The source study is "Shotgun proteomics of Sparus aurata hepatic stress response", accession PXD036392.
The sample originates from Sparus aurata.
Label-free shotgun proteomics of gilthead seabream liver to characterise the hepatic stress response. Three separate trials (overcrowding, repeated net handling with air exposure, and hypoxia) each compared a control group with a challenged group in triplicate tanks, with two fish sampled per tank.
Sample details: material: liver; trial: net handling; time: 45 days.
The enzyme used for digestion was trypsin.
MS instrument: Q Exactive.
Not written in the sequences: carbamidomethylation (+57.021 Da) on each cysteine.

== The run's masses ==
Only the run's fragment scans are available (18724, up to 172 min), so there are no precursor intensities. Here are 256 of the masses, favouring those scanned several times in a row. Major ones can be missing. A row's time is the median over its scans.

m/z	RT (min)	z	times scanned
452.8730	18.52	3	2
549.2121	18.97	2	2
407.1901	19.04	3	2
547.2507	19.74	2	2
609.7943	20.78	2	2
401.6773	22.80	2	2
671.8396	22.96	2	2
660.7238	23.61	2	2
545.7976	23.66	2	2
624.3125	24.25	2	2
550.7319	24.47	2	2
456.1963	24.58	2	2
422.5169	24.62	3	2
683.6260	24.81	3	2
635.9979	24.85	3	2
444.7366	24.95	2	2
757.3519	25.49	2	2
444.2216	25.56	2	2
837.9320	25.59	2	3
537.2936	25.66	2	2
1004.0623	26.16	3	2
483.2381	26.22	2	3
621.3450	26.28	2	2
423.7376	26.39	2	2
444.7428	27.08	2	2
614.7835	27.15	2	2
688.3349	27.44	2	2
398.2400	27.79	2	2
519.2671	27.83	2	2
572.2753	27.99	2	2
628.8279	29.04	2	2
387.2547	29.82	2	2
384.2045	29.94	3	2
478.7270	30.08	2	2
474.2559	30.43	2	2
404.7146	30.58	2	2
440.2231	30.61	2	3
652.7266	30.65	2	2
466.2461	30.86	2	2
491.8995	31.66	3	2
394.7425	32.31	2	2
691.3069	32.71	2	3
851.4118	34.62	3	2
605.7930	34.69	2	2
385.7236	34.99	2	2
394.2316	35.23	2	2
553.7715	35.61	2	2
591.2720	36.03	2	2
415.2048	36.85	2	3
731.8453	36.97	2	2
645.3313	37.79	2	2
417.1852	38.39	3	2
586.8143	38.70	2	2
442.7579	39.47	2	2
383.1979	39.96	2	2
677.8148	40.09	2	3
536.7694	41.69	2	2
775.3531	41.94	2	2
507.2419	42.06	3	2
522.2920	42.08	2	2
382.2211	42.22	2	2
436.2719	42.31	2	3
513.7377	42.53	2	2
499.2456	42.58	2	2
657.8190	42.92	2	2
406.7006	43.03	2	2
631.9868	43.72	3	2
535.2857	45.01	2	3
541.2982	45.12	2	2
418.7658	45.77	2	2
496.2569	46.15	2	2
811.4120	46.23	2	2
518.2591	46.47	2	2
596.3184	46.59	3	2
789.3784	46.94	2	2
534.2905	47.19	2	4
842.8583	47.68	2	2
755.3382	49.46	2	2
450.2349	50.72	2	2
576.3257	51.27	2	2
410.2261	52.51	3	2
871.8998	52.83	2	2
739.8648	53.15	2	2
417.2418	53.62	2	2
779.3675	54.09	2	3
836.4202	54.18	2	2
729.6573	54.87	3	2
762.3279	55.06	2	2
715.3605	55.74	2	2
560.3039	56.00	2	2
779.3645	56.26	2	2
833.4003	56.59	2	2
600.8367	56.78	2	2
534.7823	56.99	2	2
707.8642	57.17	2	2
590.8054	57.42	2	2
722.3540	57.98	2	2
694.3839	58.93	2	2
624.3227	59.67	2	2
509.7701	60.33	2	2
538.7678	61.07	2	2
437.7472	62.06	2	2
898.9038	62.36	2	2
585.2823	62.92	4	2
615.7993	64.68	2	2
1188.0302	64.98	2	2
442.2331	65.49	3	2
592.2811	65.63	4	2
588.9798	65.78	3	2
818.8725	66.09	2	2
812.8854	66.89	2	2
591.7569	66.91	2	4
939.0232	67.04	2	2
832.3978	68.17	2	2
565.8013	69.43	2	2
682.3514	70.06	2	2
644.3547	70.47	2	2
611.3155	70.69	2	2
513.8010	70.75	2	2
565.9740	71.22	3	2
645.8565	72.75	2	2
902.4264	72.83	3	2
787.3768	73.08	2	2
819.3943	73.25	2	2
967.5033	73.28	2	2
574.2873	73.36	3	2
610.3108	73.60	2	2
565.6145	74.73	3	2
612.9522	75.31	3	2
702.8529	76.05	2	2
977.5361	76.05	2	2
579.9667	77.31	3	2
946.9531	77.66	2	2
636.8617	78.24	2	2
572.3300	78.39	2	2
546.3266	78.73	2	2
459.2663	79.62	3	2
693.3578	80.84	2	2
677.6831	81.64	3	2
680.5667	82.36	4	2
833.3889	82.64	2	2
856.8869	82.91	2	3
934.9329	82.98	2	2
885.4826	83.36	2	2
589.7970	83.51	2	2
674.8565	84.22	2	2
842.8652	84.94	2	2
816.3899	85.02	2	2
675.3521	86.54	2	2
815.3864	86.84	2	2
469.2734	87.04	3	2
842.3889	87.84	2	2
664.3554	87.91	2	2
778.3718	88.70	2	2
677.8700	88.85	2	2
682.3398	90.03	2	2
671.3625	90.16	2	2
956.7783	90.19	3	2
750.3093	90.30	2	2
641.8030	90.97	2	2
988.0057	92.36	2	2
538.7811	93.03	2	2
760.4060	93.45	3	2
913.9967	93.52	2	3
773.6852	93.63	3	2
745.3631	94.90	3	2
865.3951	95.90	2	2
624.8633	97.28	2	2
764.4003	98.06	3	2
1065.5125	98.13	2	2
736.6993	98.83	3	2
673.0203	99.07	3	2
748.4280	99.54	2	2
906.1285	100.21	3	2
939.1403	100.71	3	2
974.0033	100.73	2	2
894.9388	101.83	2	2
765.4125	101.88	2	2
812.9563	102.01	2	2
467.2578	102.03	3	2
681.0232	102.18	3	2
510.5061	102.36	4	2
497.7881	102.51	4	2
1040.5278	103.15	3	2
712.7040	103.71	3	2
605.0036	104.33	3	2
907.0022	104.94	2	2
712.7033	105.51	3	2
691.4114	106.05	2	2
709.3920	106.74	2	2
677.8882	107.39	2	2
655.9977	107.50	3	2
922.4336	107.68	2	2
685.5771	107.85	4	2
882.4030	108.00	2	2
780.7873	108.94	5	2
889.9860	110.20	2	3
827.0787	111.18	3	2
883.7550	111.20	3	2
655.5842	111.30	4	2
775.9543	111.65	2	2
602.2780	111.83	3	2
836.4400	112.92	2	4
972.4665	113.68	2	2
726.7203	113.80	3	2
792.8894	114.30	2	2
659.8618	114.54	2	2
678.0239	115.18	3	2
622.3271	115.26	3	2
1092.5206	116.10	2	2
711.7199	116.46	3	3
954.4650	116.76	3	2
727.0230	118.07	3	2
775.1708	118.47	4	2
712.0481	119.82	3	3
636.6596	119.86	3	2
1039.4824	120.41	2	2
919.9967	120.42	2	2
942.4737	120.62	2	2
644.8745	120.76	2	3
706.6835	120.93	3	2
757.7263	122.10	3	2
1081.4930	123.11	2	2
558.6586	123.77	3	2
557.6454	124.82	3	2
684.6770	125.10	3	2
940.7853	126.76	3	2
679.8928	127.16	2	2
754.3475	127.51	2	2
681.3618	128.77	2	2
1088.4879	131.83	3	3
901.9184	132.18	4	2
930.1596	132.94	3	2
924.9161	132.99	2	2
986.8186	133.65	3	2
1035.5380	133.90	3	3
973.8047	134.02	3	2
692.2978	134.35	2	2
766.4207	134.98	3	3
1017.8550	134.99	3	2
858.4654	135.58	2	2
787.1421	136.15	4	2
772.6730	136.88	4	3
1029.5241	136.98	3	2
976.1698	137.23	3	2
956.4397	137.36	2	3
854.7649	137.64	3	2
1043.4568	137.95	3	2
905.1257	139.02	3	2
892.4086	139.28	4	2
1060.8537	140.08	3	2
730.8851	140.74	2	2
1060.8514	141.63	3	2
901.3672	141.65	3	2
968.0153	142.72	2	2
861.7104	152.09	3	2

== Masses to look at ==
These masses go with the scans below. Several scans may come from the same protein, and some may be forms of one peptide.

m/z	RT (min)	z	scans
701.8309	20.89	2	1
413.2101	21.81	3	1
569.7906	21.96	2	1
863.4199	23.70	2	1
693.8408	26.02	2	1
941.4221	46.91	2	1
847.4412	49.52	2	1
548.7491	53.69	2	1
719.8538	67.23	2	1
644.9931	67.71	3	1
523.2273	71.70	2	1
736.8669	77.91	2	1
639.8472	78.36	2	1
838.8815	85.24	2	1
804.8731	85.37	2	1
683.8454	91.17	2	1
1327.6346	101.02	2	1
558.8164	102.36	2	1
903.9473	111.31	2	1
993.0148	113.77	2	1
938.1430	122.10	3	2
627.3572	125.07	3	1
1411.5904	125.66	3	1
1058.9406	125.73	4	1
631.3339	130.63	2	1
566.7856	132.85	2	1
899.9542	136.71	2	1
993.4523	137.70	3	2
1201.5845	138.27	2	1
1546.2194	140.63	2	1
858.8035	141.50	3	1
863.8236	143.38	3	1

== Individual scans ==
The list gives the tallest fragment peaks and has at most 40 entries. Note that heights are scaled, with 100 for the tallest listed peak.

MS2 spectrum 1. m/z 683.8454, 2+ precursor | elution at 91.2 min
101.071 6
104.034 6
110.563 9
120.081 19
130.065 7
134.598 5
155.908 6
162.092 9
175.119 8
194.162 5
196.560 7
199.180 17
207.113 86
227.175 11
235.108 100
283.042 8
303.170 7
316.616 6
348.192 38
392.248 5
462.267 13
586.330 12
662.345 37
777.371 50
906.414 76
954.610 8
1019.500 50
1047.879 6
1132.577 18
Suggested sequence: SFLLEDAETVSR (99%)
Fragment annotation: 235.108 is b2; 207.113 is a2; 906.414 is y8; 777.371 is y7; 1019.500 is y9; 348.192 is b3; 662.345 is y6; 120.081 is immonium F; 1132.577 is y10; 199.180 is internal LL-CO; 462.267 is y4; 227.175 is internal LL; 175.119 is y1

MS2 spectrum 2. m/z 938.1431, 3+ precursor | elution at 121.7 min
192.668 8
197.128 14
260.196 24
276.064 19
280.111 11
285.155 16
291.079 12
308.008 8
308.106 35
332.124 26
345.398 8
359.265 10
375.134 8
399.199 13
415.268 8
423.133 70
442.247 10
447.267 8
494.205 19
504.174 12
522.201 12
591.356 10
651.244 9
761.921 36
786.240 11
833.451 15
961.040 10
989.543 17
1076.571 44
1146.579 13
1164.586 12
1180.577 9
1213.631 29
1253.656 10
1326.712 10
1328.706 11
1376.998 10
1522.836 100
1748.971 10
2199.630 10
Suggested sequence: FCDVEQNLNGIPVLHSGVQNMTVLK (99%)
Fragment annotation: 1522.836 is y14; 423.133 is b3; 1076.571 is y10; 761.921 is y14^2+; 308.106 is b2; 1213.631 is y11; 260.196 is y2; 276.064 is internal CD; 494.205 is a4; 989.543 is y9; 285.155 is internal LNG; 833.451 is y7; 197.128 is internal PV; 399.199 is internal NLNG; 522.201 is b4; 504.174 is internal CDVE; 280.111 is a2; 1326.712 is y12; 591.356 is y5; 359.265 is y3; 651.244 is b5; 375.134 is internal CDV; 447.267 is internal PVLH

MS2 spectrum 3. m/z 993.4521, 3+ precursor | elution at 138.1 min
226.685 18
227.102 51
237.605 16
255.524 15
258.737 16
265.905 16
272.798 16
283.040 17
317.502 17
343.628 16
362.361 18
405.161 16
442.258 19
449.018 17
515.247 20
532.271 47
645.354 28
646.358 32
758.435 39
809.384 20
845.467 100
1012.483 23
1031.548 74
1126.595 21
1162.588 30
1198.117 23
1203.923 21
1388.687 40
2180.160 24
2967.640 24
Suggested sequence: SSAGGWTGQESLAQDDPEMWSLLQQEK (90%)
Fragment annotation: 845.467 is y7; 1031.548 is y8; 227.102 is internal PE; 532.271 is y4; 1388.687 is y11; 758.435 is y6; 1162.588 is y9; 645.354 is y5; 515.247 is y4-NH3; 405.161 is internal MWS

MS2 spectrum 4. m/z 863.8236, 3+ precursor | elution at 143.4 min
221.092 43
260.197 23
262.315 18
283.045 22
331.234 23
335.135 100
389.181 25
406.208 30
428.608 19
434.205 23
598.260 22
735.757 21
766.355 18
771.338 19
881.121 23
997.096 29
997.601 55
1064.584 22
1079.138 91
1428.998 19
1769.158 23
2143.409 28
Suggested sequence: YGNVYSIFIGPRPAVVINGLQALK (90%)
Fragment annotation: 335.135 is b3; 997.601 is y19^2+ 13C; 221.092 is b2; 406.208 is a4; 997.096 is y19^2+; 434.205 is b4; 331.234 is y3; 260.197 is y2

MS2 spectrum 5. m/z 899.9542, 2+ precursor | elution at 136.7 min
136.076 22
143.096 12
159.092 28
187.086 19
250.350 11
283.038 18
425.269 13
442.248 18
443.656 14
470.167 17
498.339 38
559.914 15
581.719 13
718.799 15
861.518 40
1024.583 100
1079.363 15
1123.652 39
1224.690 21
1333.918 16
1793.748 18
Suggested sequence: EGWDSTVYYTVPLIR (90%)
Fragment annotation: 1024.583 is y8; 861.518 is y7; 1123.652 is y9; 498.339 is y4; 159.092 is immonium W; 136.076 is immonium Y; 1224.690 is y10; 470.167 is b4-H2O

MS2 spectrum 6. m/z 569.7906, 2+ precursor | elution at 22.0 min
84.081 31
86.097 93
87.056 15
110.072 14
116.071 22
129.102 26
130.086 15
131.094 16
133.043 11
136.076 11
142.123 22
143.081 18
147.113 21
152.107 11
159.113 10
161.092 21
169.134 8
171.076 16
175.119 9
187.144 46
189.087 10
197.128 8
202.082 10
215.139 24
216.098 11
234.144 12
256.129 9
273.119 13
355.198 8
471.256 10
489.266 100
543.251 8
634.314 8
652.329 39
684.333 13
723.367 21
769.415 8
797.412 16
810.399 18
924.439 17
Suggested sequence: LTNSAYPSASK (99%)
Fragment annotation: 489.266 is y5; 86.097 is immonium L/I; 187.144 is a2; 652.329 is y6; 84.081 is immonium K-NH3; 129.102 is y1-H2O; 215.139 is b2; 723.367 is y7; 147.113 is y1; 810.399 is y8; 924.439 is y9; 87.056 is immonium N; 130.086 is y1-NH3; 273.119 is internal NSA; 234.144 is y2; 216.098 is internal TN; 136.076 is immonium Y; 471.256 is y5-H2O; 202.082 is internal NS; 256.129 is internal PSA; 197.128 is b2-H2O; 634.314 is y6-H2O

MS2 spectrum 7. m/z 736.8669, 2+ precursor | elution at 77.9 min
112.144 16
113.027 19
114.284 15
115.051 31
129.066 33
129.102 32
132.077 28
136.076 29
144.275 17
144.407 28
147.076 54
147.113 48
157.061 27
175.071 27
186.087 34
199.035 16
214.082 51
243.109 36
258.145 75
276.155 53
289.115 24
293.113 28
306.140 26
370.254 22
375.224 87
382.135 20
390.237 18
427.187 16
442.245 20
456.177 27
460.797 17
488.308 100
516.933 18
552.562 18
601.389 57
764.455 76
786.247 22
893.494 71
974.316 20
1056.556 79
Suggested sequence: SSGGQYEYILVEK (99%)
Fragment annotation: 488.308 is y4; 375.224 is y3; 1056.556 is y8; 764.455 is y6; 258.145 is y2-H2O; 893.494 is y7; 601.389 is y5; 147.076 is a2; 276.155 is y2; 214.082 is b3-H2O; 147.113 is y1; 243.109 is internal GGQ; 186.087 is internal GQ; 129.102 is y1-H2O; 115.051 is internal GG; 136.076 is immonium Y; 293.113 is internal YE; 157.061 is b2-H2O; 175.071 is b2; 456.177 is internal YEY; 289.115 is b4; 390.237 is internal YIL

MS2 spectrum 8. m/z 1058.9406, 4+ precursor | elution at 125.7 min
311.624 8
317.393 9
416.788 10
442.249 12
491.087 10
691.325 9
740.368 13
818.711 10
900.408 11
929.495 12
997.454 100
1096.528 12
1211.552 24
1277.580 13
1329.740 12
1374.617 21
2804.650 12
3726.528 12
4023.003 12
Suggested sequence: NEPDNHQSGGPEGEDCAVVNSYSQTWYDVPCSFAYPR (60%)
Fragment annotation: 997.454 is y8; 1211.552 is y10; 1374.617 is y11; 740.368 is y6; 1096.528 is y9; 900.408 is y7

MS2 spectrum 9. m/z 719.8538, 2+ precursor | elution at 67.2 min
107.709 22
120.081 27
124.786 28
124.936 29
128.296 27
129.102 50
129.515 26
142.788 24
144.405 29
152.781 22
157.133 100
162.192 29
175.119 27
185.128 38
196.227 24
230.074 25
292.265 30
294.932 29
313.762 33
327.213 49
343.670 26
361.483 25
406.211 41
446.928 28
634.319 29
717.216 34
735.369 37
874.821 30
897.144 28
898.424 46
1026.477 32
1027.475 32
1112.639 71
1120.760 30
Suggested sequence: ALNNGAYTDLMQK (99%)
Fragment annotation: 157.133 is a2; 129.102 is y1-H2O; 898.424 is y7; 406.211 is y3; 185.128 is b2; 735.369 is y6; 1027.475 is y9 13C; 1026.477 is y9; 634.319 is y5

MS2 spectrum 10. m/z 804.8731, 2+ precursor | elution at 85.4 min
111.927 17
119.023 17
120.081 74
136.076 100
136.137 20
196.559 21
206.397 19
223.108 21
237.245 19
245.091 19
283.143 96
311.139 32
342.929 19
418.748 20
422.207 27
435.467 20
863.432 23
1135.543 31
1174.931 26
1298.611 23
Suggested sequence: YFYSNADQVVSGMK (90%)
Fragment annotation: 136.076 is immonium Y; 283.143 is a2; 120.081 is immonium F; 311.139 is b2; 1135.543 is y11; 422.207 is y4; 863.432 is y8; 1298.611 is y12

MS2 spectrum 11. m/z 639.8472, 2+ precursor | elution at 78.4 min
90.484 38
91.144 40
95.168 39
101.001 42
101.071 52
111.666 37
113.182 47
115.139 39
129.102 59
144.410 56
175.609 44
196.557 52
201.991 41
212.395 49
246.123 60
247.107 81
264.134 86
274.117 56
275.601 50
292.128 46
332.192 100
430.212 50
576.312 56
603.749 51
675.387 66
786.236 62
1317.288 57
Suggested sequence: QYIAQVMLNAK (90%)
Fragment annotation: 332.192 is y3; 264.134 is a2; 675.387 is y6; 129.102 is y1-H2O; 576.312 is y5; 274.117 is b2-H2O; 101.071 is a1; 430.212 is internal AQVM; 292.128 is b2

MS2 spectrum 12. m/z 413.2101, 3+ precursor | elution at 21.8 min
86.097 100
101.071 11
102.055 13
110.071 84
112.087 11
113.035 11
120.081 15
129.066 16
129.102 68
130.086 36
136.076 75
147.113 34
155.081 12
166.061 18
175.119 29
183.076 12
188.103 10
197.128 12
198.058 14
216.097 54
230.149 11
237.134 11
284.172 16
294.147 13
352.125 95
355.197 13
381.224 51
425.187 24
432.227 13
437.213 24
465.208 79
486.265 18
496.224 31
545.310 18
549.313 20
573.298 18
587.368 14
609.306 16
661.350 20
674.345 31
Suggested sequence: [+27.9949]-HADLVTSTTHK (90%)
Fragment annotation: 86.097 is immonium L/I; 352.125 is b3; 110.071 is immonium H; 465.208 is b4; 129.102 is y1-H2O; 130.086 is y1-NH3; 147.113 is y1; 674.345 is y6; 437.213 is a4; 166.061 is b1; 573.298 is y5; 486.265 is y4; 284.172 is y2

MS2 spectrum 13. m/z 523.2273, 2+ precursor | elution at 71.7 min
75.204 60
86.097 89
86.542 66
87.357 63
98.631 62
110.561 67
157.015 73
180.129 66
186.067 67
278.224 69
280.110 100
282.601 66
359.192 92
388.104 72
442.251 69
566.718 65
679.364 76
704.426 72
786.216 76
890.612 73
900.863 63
Suggested sequence: CFFMTPDK (60%)
Fragment annotation: 280.110 is a2; 359.192 is y3

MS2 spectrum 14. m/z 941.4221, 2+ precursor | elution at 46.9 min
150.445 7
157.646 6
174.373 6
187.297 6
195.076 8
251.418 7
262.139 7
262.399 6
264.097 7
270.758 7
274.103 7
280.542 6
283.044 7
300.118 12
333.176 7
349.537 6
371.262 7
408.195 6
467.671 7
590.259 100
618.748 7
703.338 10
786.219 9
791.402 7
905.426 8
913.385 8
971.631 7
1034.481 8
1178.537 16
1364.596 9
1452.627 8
Suggested sequence: ETSISGEGSETTIPCADK (90%)
Fragment annotation: 590.259 is y5; 1178.537 is y11; 300.118 is b3-H2O; 703.338 is y6; 1364.596 is y13; 1034.481 is y9; 333.176 is y3; 274.103 is internal SGE; 262.139 is y2

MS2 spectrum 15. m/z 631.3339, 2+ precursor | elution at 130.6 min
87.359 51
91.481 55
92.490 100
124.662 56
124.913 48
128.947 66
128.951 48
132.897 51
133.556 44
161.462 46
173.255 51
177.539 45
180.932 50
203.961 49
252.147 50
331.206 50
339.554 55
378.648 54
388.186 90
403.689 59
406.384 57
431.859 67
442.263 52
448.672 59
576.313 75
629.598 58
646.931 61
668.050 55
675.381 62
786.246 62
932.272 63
Suggested sequence: [-17.0265]-QYIAQVMLNAK (90%)
Fragment annotation: 388.186 is b3; 576.313 is y5; 675.381 is y6

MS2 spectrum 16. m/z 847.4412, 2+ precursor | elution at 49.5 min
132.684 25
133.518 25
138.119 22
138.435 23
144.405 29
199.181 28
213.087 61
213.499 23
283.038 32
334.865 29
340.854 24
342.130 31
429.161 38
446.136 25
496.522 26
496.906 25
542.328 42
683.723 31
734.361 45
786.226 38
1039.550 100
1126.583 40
Suggested sequence: LIPDESPASQNPAQVK (90%)
Fragment annotation: 1039.550 is y10; 734.361 is y14^2+; 542.328 is y5; 1126.583 is y11; 429.161 is internal PDES; 342.130 is internal PDE; 199.181 is a2

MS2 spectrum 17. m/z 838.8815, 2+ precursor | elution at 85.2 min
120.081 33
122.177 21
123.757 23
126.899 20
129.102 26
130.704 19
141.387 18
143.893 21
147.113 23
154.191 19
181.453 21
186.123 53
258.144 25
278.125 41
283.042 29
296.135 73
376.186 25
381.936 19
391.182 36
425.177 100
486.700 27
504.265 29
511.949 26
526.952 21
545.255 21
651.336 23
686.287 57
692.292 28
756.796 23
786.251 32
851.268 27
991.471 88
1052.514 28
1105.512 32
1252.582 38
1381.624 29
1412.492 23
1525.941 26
Suggested sequence: SAHEFNPENFLDEK (99%)
Fragment annotation: 425.177 is b4; 991.471 is y8; 296.135 is b3; 686.287 is b6; 278.125 is b3-H2O; 1252.582 is y10; 391.182 is y3; 120.081 is immonium F; 1105.512 is y9; 1381.624 is y11; 504.265 is y4; 129.102 is y1-H2O; 258.144 is y2-H2O; 376.186 is internal FLD; 651.336 is y5; 147.113 is y1

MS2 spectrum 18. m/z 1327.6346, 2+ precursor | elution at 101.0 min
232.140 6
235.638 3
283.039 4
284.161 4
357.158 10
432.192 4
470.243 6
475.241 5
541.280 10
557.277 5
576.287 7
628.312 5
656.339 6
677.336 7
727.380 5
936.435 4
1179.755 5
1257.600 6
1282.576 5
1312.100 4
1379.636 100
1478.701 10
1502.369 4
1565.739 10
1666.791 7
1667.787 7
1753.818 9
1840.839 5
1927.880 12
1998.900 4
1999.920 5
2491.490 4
Suggested sequence: VSPVCLASSSTSVPSGTTCVTTGWGR (99%)
Fragment annotation: 1379.636 is y13; 1927.880 is y19; 1478.701 is y14; 541.280 is internal PVCLA; 1565.739 is y15; 357.158 is internal PVC; 1753.818 is y17; 576.287 is y5; 1667.787 is y16 13C; 677.336 is y6; 1666.791 is y16; 656.339 is b6; 470.243 is internal PVCL; 232.140 is y2; 1999.920 is y20 13C; 475.241 is y4; 1282.576 is y12; 628.312 is internal PVCLAS; 1840.839 is y18; 727.380 is b7; 284.161 is b3; 936.435 is y8; 1998.900 is y20; 432.192 is internal CLAS

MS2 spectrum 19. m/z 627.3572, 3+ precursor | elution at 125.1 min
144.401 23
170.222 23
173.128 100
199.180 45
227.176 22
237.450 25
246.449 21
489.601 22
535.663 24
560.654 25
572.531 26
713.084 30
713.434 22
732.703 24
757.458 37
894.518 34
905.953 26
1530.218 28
Suggested sequence: LLSSLGGSSLAHGLLGELR (60%)
Fragment annotation: 199.180 is a2; 757.458 is y7; 894.518 is y8; 227.176 is b2

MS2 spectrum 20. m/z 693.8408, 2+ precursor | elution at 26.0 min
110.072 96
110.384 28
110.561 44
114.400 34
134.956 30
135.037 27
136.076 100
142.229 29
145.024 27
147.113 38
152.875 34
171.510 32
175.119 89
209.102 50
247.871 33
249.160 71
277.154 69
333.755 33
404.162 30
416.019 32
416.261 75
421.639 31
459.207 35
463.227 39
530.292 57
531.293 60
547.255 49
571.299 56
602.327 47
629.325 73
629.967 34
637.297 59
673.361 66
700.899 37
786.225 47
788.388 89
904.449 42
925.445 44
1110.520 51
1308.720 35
Suggested sequence: IYANHDAADQLR (99%)
Fragment annotation: 136.076 is immonium Y; 110.072 is immonium H; 175.119 is y1; 788.388 is y7; 416.261 is y3; 249.160 is a2; 277.154 is b2; 673.361 is y6; 531.293 is y4; 637.297 is y11^2+; 1110.520 is y10; 547.255 is y10-NH3^2+; 602.327 is y5; 925.445 is y8; 463.227 is y8^2+

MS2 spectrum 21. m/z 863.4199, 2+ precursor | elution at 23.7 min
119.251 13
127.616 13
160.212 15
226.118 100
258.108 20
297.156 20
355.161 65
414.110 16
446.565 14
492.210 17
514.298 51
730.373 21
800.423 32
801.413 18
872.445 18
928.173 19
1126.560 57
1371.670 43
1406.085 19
Suggested sequence: PQEPATETAASEPQAAK (90%)
Fragment annotation: 226.118 is b2; 355.161 is b3; 514.298 is y5; 1371.670 is y14; 730.373 is y7; 258.108 is internal QE; 297.156 is internal PQA; 801.413 is y8; 872.445 is y9

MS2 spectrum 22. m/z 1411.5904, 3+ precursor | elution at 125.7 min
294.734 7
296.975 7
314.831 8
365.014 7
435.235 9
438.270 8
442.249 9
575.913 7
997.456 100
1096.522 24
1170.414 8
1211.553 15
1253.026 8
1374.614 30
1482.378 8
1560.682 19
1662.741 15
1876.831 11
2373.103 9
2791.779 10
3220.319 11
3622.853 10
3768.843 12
Suggested sequence: NEPDNHQSGGPEGEDCAVVNSYSQTWYDVPCSFAYPR (60%)
Fragment annotation: 997.456 is y8; 1374.614 is y11; 1096.522 is y9; 1560.682 is y12; 1211.553 is y10; 1876.831 is y15; 435.235 is y3

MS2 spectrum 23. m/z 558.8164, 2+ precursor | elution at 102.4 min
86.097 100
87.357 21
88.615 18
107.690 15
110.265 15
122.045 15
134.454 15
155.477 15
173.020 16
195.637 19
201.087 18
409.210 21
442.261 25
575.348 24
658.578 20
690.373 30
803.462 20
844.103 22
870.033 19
Suggested sequence: EAILDLVTSR (90%)
Fragment annotation: 86.097 is immonium L/I; 690.373 is y6; 575.348 is y5; 803.462 is y7; 201.087 is b2

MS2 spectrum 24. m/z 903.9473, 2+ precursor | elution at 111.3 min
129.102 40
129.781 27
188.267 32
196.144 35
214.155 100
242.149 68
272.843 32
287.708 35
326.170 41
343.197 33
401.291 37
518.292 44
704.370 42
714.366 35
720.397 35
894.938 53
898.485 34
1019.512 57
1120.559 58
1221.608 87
Suggested sequence: unidentified

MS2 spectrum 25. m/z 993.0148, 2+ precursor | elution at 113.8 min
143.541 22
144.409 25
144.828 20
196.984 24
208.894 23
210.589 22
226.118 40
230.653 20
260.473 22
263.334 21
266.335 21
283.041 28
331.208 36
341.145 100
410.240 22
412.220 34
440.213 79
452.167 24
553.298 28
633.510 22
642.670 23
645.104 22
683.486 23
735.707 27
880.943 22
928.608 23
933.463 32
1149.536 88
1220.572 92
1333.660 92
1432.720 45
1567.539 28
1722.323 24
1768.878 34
Suggested sequence: VLPQDVLASESGELSEVGR (90%)
Fragment annotation: 341.145 is internal PQD; 1220.572 is y12; 1333.660 is y13; 1149.536 is y11; 440.213 is internal PQDV; 1432.720 is y14; 331.208 is y3; 933.463 is y9; 553.298 is b5

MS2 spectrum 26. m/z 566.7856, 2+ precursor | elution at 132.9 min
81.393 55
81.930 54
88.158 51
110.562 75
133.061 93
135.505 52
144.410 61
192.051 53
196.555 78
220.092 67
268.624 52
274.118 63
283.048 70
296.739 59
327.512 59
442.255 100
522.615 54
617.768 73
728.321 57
Suggested sequence: SWIDQIVASN (90%)
Fragment annotation: 133.061 is y1; 220.092 is y2; 274.118 is b2

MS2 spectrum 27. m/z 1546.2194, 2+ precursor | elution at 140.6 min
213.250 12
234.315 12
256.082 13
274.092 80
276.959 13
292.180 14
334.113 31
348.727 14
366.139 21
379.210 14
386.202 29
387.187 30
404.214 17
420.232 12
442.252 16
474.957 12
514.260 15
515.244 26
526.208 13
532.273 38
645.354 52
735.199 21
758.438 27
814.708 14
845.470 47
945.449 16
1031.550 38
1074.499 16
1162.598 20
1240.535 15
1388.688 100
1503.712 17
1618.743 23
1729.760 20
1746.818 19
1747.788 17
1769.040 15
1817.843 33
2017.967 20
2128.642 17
Compared with scan 3, this peptide measures about 113.09 Da heavier. Shared peaks include that scan's y4, y5, y6, y7, y8, y9 and y11.
Suggested sequence: LSSAGGWTGQESLAQDDPEMWSLLQQEK (99%)
Fragment annotation: 1388.688 is y11; 645.354 is y5; 845.470 is y7; 1031.550 is y8; 532.273 is y4; 1817.843 is y15; 387.187 is y3-NH3; 386.202 is y3-H2O; 758.438 is y6; 515.244 is y4-NH3; 1618.743 is y13; 1729.760 is y14-NH3; 1162.598 is y9; 2017.967 is y17; 1746.818 is y14; 1503.712 is y12; 404.214 is y3; 945.449 is b10; 1074.499 is b11; 514.260 is y4-H2O

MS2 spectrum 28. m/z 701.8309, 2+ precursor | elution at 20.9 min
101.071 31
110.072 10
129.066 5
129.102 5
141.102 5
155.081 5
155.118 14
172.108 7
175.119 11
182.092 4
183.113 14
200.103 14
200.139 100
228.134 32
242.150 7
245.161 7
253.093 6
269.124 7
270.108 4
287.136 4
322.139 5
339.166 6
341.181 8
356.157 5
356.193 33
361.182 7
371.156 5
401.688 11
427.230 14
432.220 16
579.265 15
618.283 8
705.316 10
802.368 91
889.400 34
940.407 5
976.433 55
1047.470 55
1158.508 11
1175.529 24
Suggested sequence: NIQASSPSGEAGER (99%)
Fragment annotation: 200.139 is a2; 802.368 is y8; 1047.470 is y11; 976.433 is y10; 889.400 is y9; 356.193 is b3; 228.134 is b2; 101.071 is immonium Q; 1175.529 is y12; 432.220 is y4; 579.265 is y12-H2O^2+; 200.103 is internal QA; 427.230 is b4; 175.119 is y1; 1158.508 is y12-NH3; 401.688 is y8^2+; 705.316 is y7; 618.283 is y6; 361.182 is y3; 172.108 is internal QA-CO; 242.150 is internal IQ; 339.166 is b3-NH3; 371.156 is internal PSGE; 129.066 is internal AG; 287.136 is y2-NH3

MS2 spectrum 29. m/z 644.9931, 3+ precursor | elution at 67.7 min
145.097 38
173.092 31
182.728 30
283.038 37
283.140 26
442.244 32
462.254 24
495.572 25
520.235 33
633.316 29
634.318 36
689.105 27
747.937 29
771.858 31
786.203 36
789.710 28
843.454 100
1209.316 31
Suggested sequence: TAIFNNDAKDPIISEER (90%)
Fragment annotation: 843.454 is y7; 145.097 is a2; 520.235 is y4; 173.092 is b2; 633.316 is y5

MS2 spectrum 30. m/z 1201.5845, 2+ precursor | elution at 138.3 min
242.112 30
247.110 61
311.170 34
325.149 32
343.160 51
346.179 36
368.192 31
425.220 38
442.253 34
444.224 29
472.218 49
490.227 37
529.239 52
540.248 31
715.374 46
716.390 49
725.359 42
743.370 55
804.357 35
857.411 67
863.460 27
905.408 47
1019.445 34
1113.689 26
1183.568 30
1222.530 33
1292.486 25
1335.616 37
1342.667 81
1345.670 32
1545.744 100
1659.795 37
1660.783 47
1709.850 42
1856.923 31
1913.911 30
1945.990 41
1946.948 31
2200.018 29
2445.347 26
Suggested sequence: unknown

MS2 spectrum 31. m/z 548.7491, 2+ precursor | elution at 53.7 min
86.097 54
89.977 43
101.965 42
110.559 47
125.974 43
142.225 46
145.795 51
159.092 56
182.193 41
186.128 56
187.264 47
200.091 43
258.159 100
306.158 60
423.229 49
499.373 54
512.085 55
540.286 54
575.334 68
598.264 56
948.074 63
Suggested sequence: AGPCIYEMR (90%)
Fragment annotation: 306.158 is y2; 598.264 is y4; 86.097 is immonium L/I

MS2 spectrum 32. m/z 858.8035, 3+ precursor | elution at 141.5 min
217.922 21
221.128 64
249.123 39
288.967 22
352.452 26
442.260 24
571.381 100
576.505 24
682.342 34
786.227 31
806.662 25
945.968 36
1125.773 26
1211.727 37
Suggested sequence: TFEQLHATIGHQALDDILPTLLK (60%)
Fragment annotation: 571.381 is y5; 221.128 is a2; 249.123 is b2; 1211.727 is y11; 945.968 is b17^2+; 682.342 is b12^2+

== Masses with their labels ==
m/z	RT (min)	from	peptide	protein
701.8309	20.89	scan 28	NIQASSPSGEAGER	OGDHL
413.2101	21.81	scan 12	[+27.9949]-HADLVTSTTHK	SHMT2
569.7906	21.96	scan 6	LTNSAYPSASK	YARS1
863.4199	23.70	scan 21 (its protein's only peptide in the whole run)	PQEPATETAASEPQAAK	apool (rests on one peptide)
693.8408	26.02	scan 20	IYANHDAADQLR	ITIH2
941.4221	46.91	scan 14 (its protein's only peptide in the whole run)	ETSISGEGSETTIPCADK	Ig-like domain-containing protein (A0A671WZM5) (rests on one peptide)
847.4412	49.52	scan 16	LIPDESPASQNPAQVK	OGDHL
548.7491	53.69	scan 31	AGPCIYEMR	NIPSNAP1
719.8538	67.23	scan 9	ALNNGAYTDLMQK	PPT1
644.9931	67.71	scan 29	TAIFNNDAKDPIISEER	EIF3B
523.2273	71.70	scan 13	CFFMTPDK (uncertain)	cldc1, if the peptide is right
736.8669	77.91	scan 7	SSGGQYEYILVEK	ECH
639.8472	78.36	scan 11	QYIAQVMLNAK	SHMT2
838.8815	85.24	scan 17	SAHEFNPENFLDEK	Cytochrome P450, family 2, subfamily X, polypeptide 9 (A0A671VJ39)
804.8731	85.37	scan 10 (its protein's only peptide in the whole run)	YFYSNADQVVSGMK	TXNDC12 (rests on one peptide)
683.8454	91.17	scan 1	SFLLEDAETVSR	SHMT2
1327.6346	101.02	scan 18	VSPVCLASSSTSVPSGTTCVTTGWGR	CHTRI
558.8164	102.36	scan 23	EAILDLVTSR	ANXA6
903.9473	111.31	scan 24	unlabelled	-
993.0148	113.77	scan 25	VLPQDVLASESGELSEVGR	GCN1
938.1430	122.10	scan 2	FCDVEQNLNGIPVLHSGVQNMTVLK	uox
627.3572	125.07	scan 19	LLSSLGGSSLAHGLLGELR (uncertain)	GCN1, if the peptide is right
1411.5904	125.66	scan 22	NEPDNHQSGGPEGEDCAVVNSYSQTWYDVPCSFAYPR (uncertain)	cldc1, if the peptide is right
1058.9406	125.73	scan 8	NEPDNHQSGGPEGEDCAVVNSYSQTWYDVPCSFAYPR (uncertain)	cldc1, if the peptide is right
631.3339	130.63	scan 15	[-17.0265]-QYIAQVMLNAK	SHMT2
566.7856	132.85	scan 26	SWIDQIVASN	CHTRI
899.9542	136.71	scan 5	EGWDSTVYYTVPLIR	NIPSNAP1
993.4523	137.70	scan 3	SSAGGWTGQESLAQDDPEMWSLLQQEK	SHMT2
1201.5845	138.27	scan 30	unlabelled	-
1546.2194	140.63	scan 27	LSSAGGWTGQESLAQDDPEMWSLLQQEK	SHMT2
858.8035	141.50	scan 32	TFEQLHATIGHQALDDILPTLLK (uncertain)	GCN1, if the peptide is right
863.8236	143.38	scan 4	YGNVYSIFIGPRPAVVINGLQALK	Cytochrome P450, family 2, subfamily X, polypeptide 9 (A0A671VJ39)

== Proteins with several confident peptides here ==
- Scans 1, 3, 11, 12, 15 and 27: 5 peptides of Serine hydroxymethyltransferase (SHMT2, A0A671VP96). These scans cover residues 84-111, 317-327, 395-405 and 516-527 of its 550 residues.
- Scans 4 and 17: 2 peptides of Cytochrome P450, family 2, subfamily X, polypeptide 9 (LOC115586055, A0A671VJ39). These scans cover residues 60-83 and 408-421 of its 494 residues.
- Scans 5 and 31: 2 peptides of Nipsnap homolog 1 (C. elegans) (NIPSNAP1, A0A671XKU5). These scans cover residues 214-222 and 288-302 of its 318 residues.
- Scans 16 and 28: 2 peptides of 2-oxoglutarate dehydrogenase complex component E1 (OGDHL, A0A671Y055). These scans cover residues 87-100 and 881-896 of its 1021 residues.
- Scans 18 and 26: 2 peptides of chymotrypsin (CHTRI, Q0GYP6). These scans cover residues 135-160 and 252-261 of its 261 residues.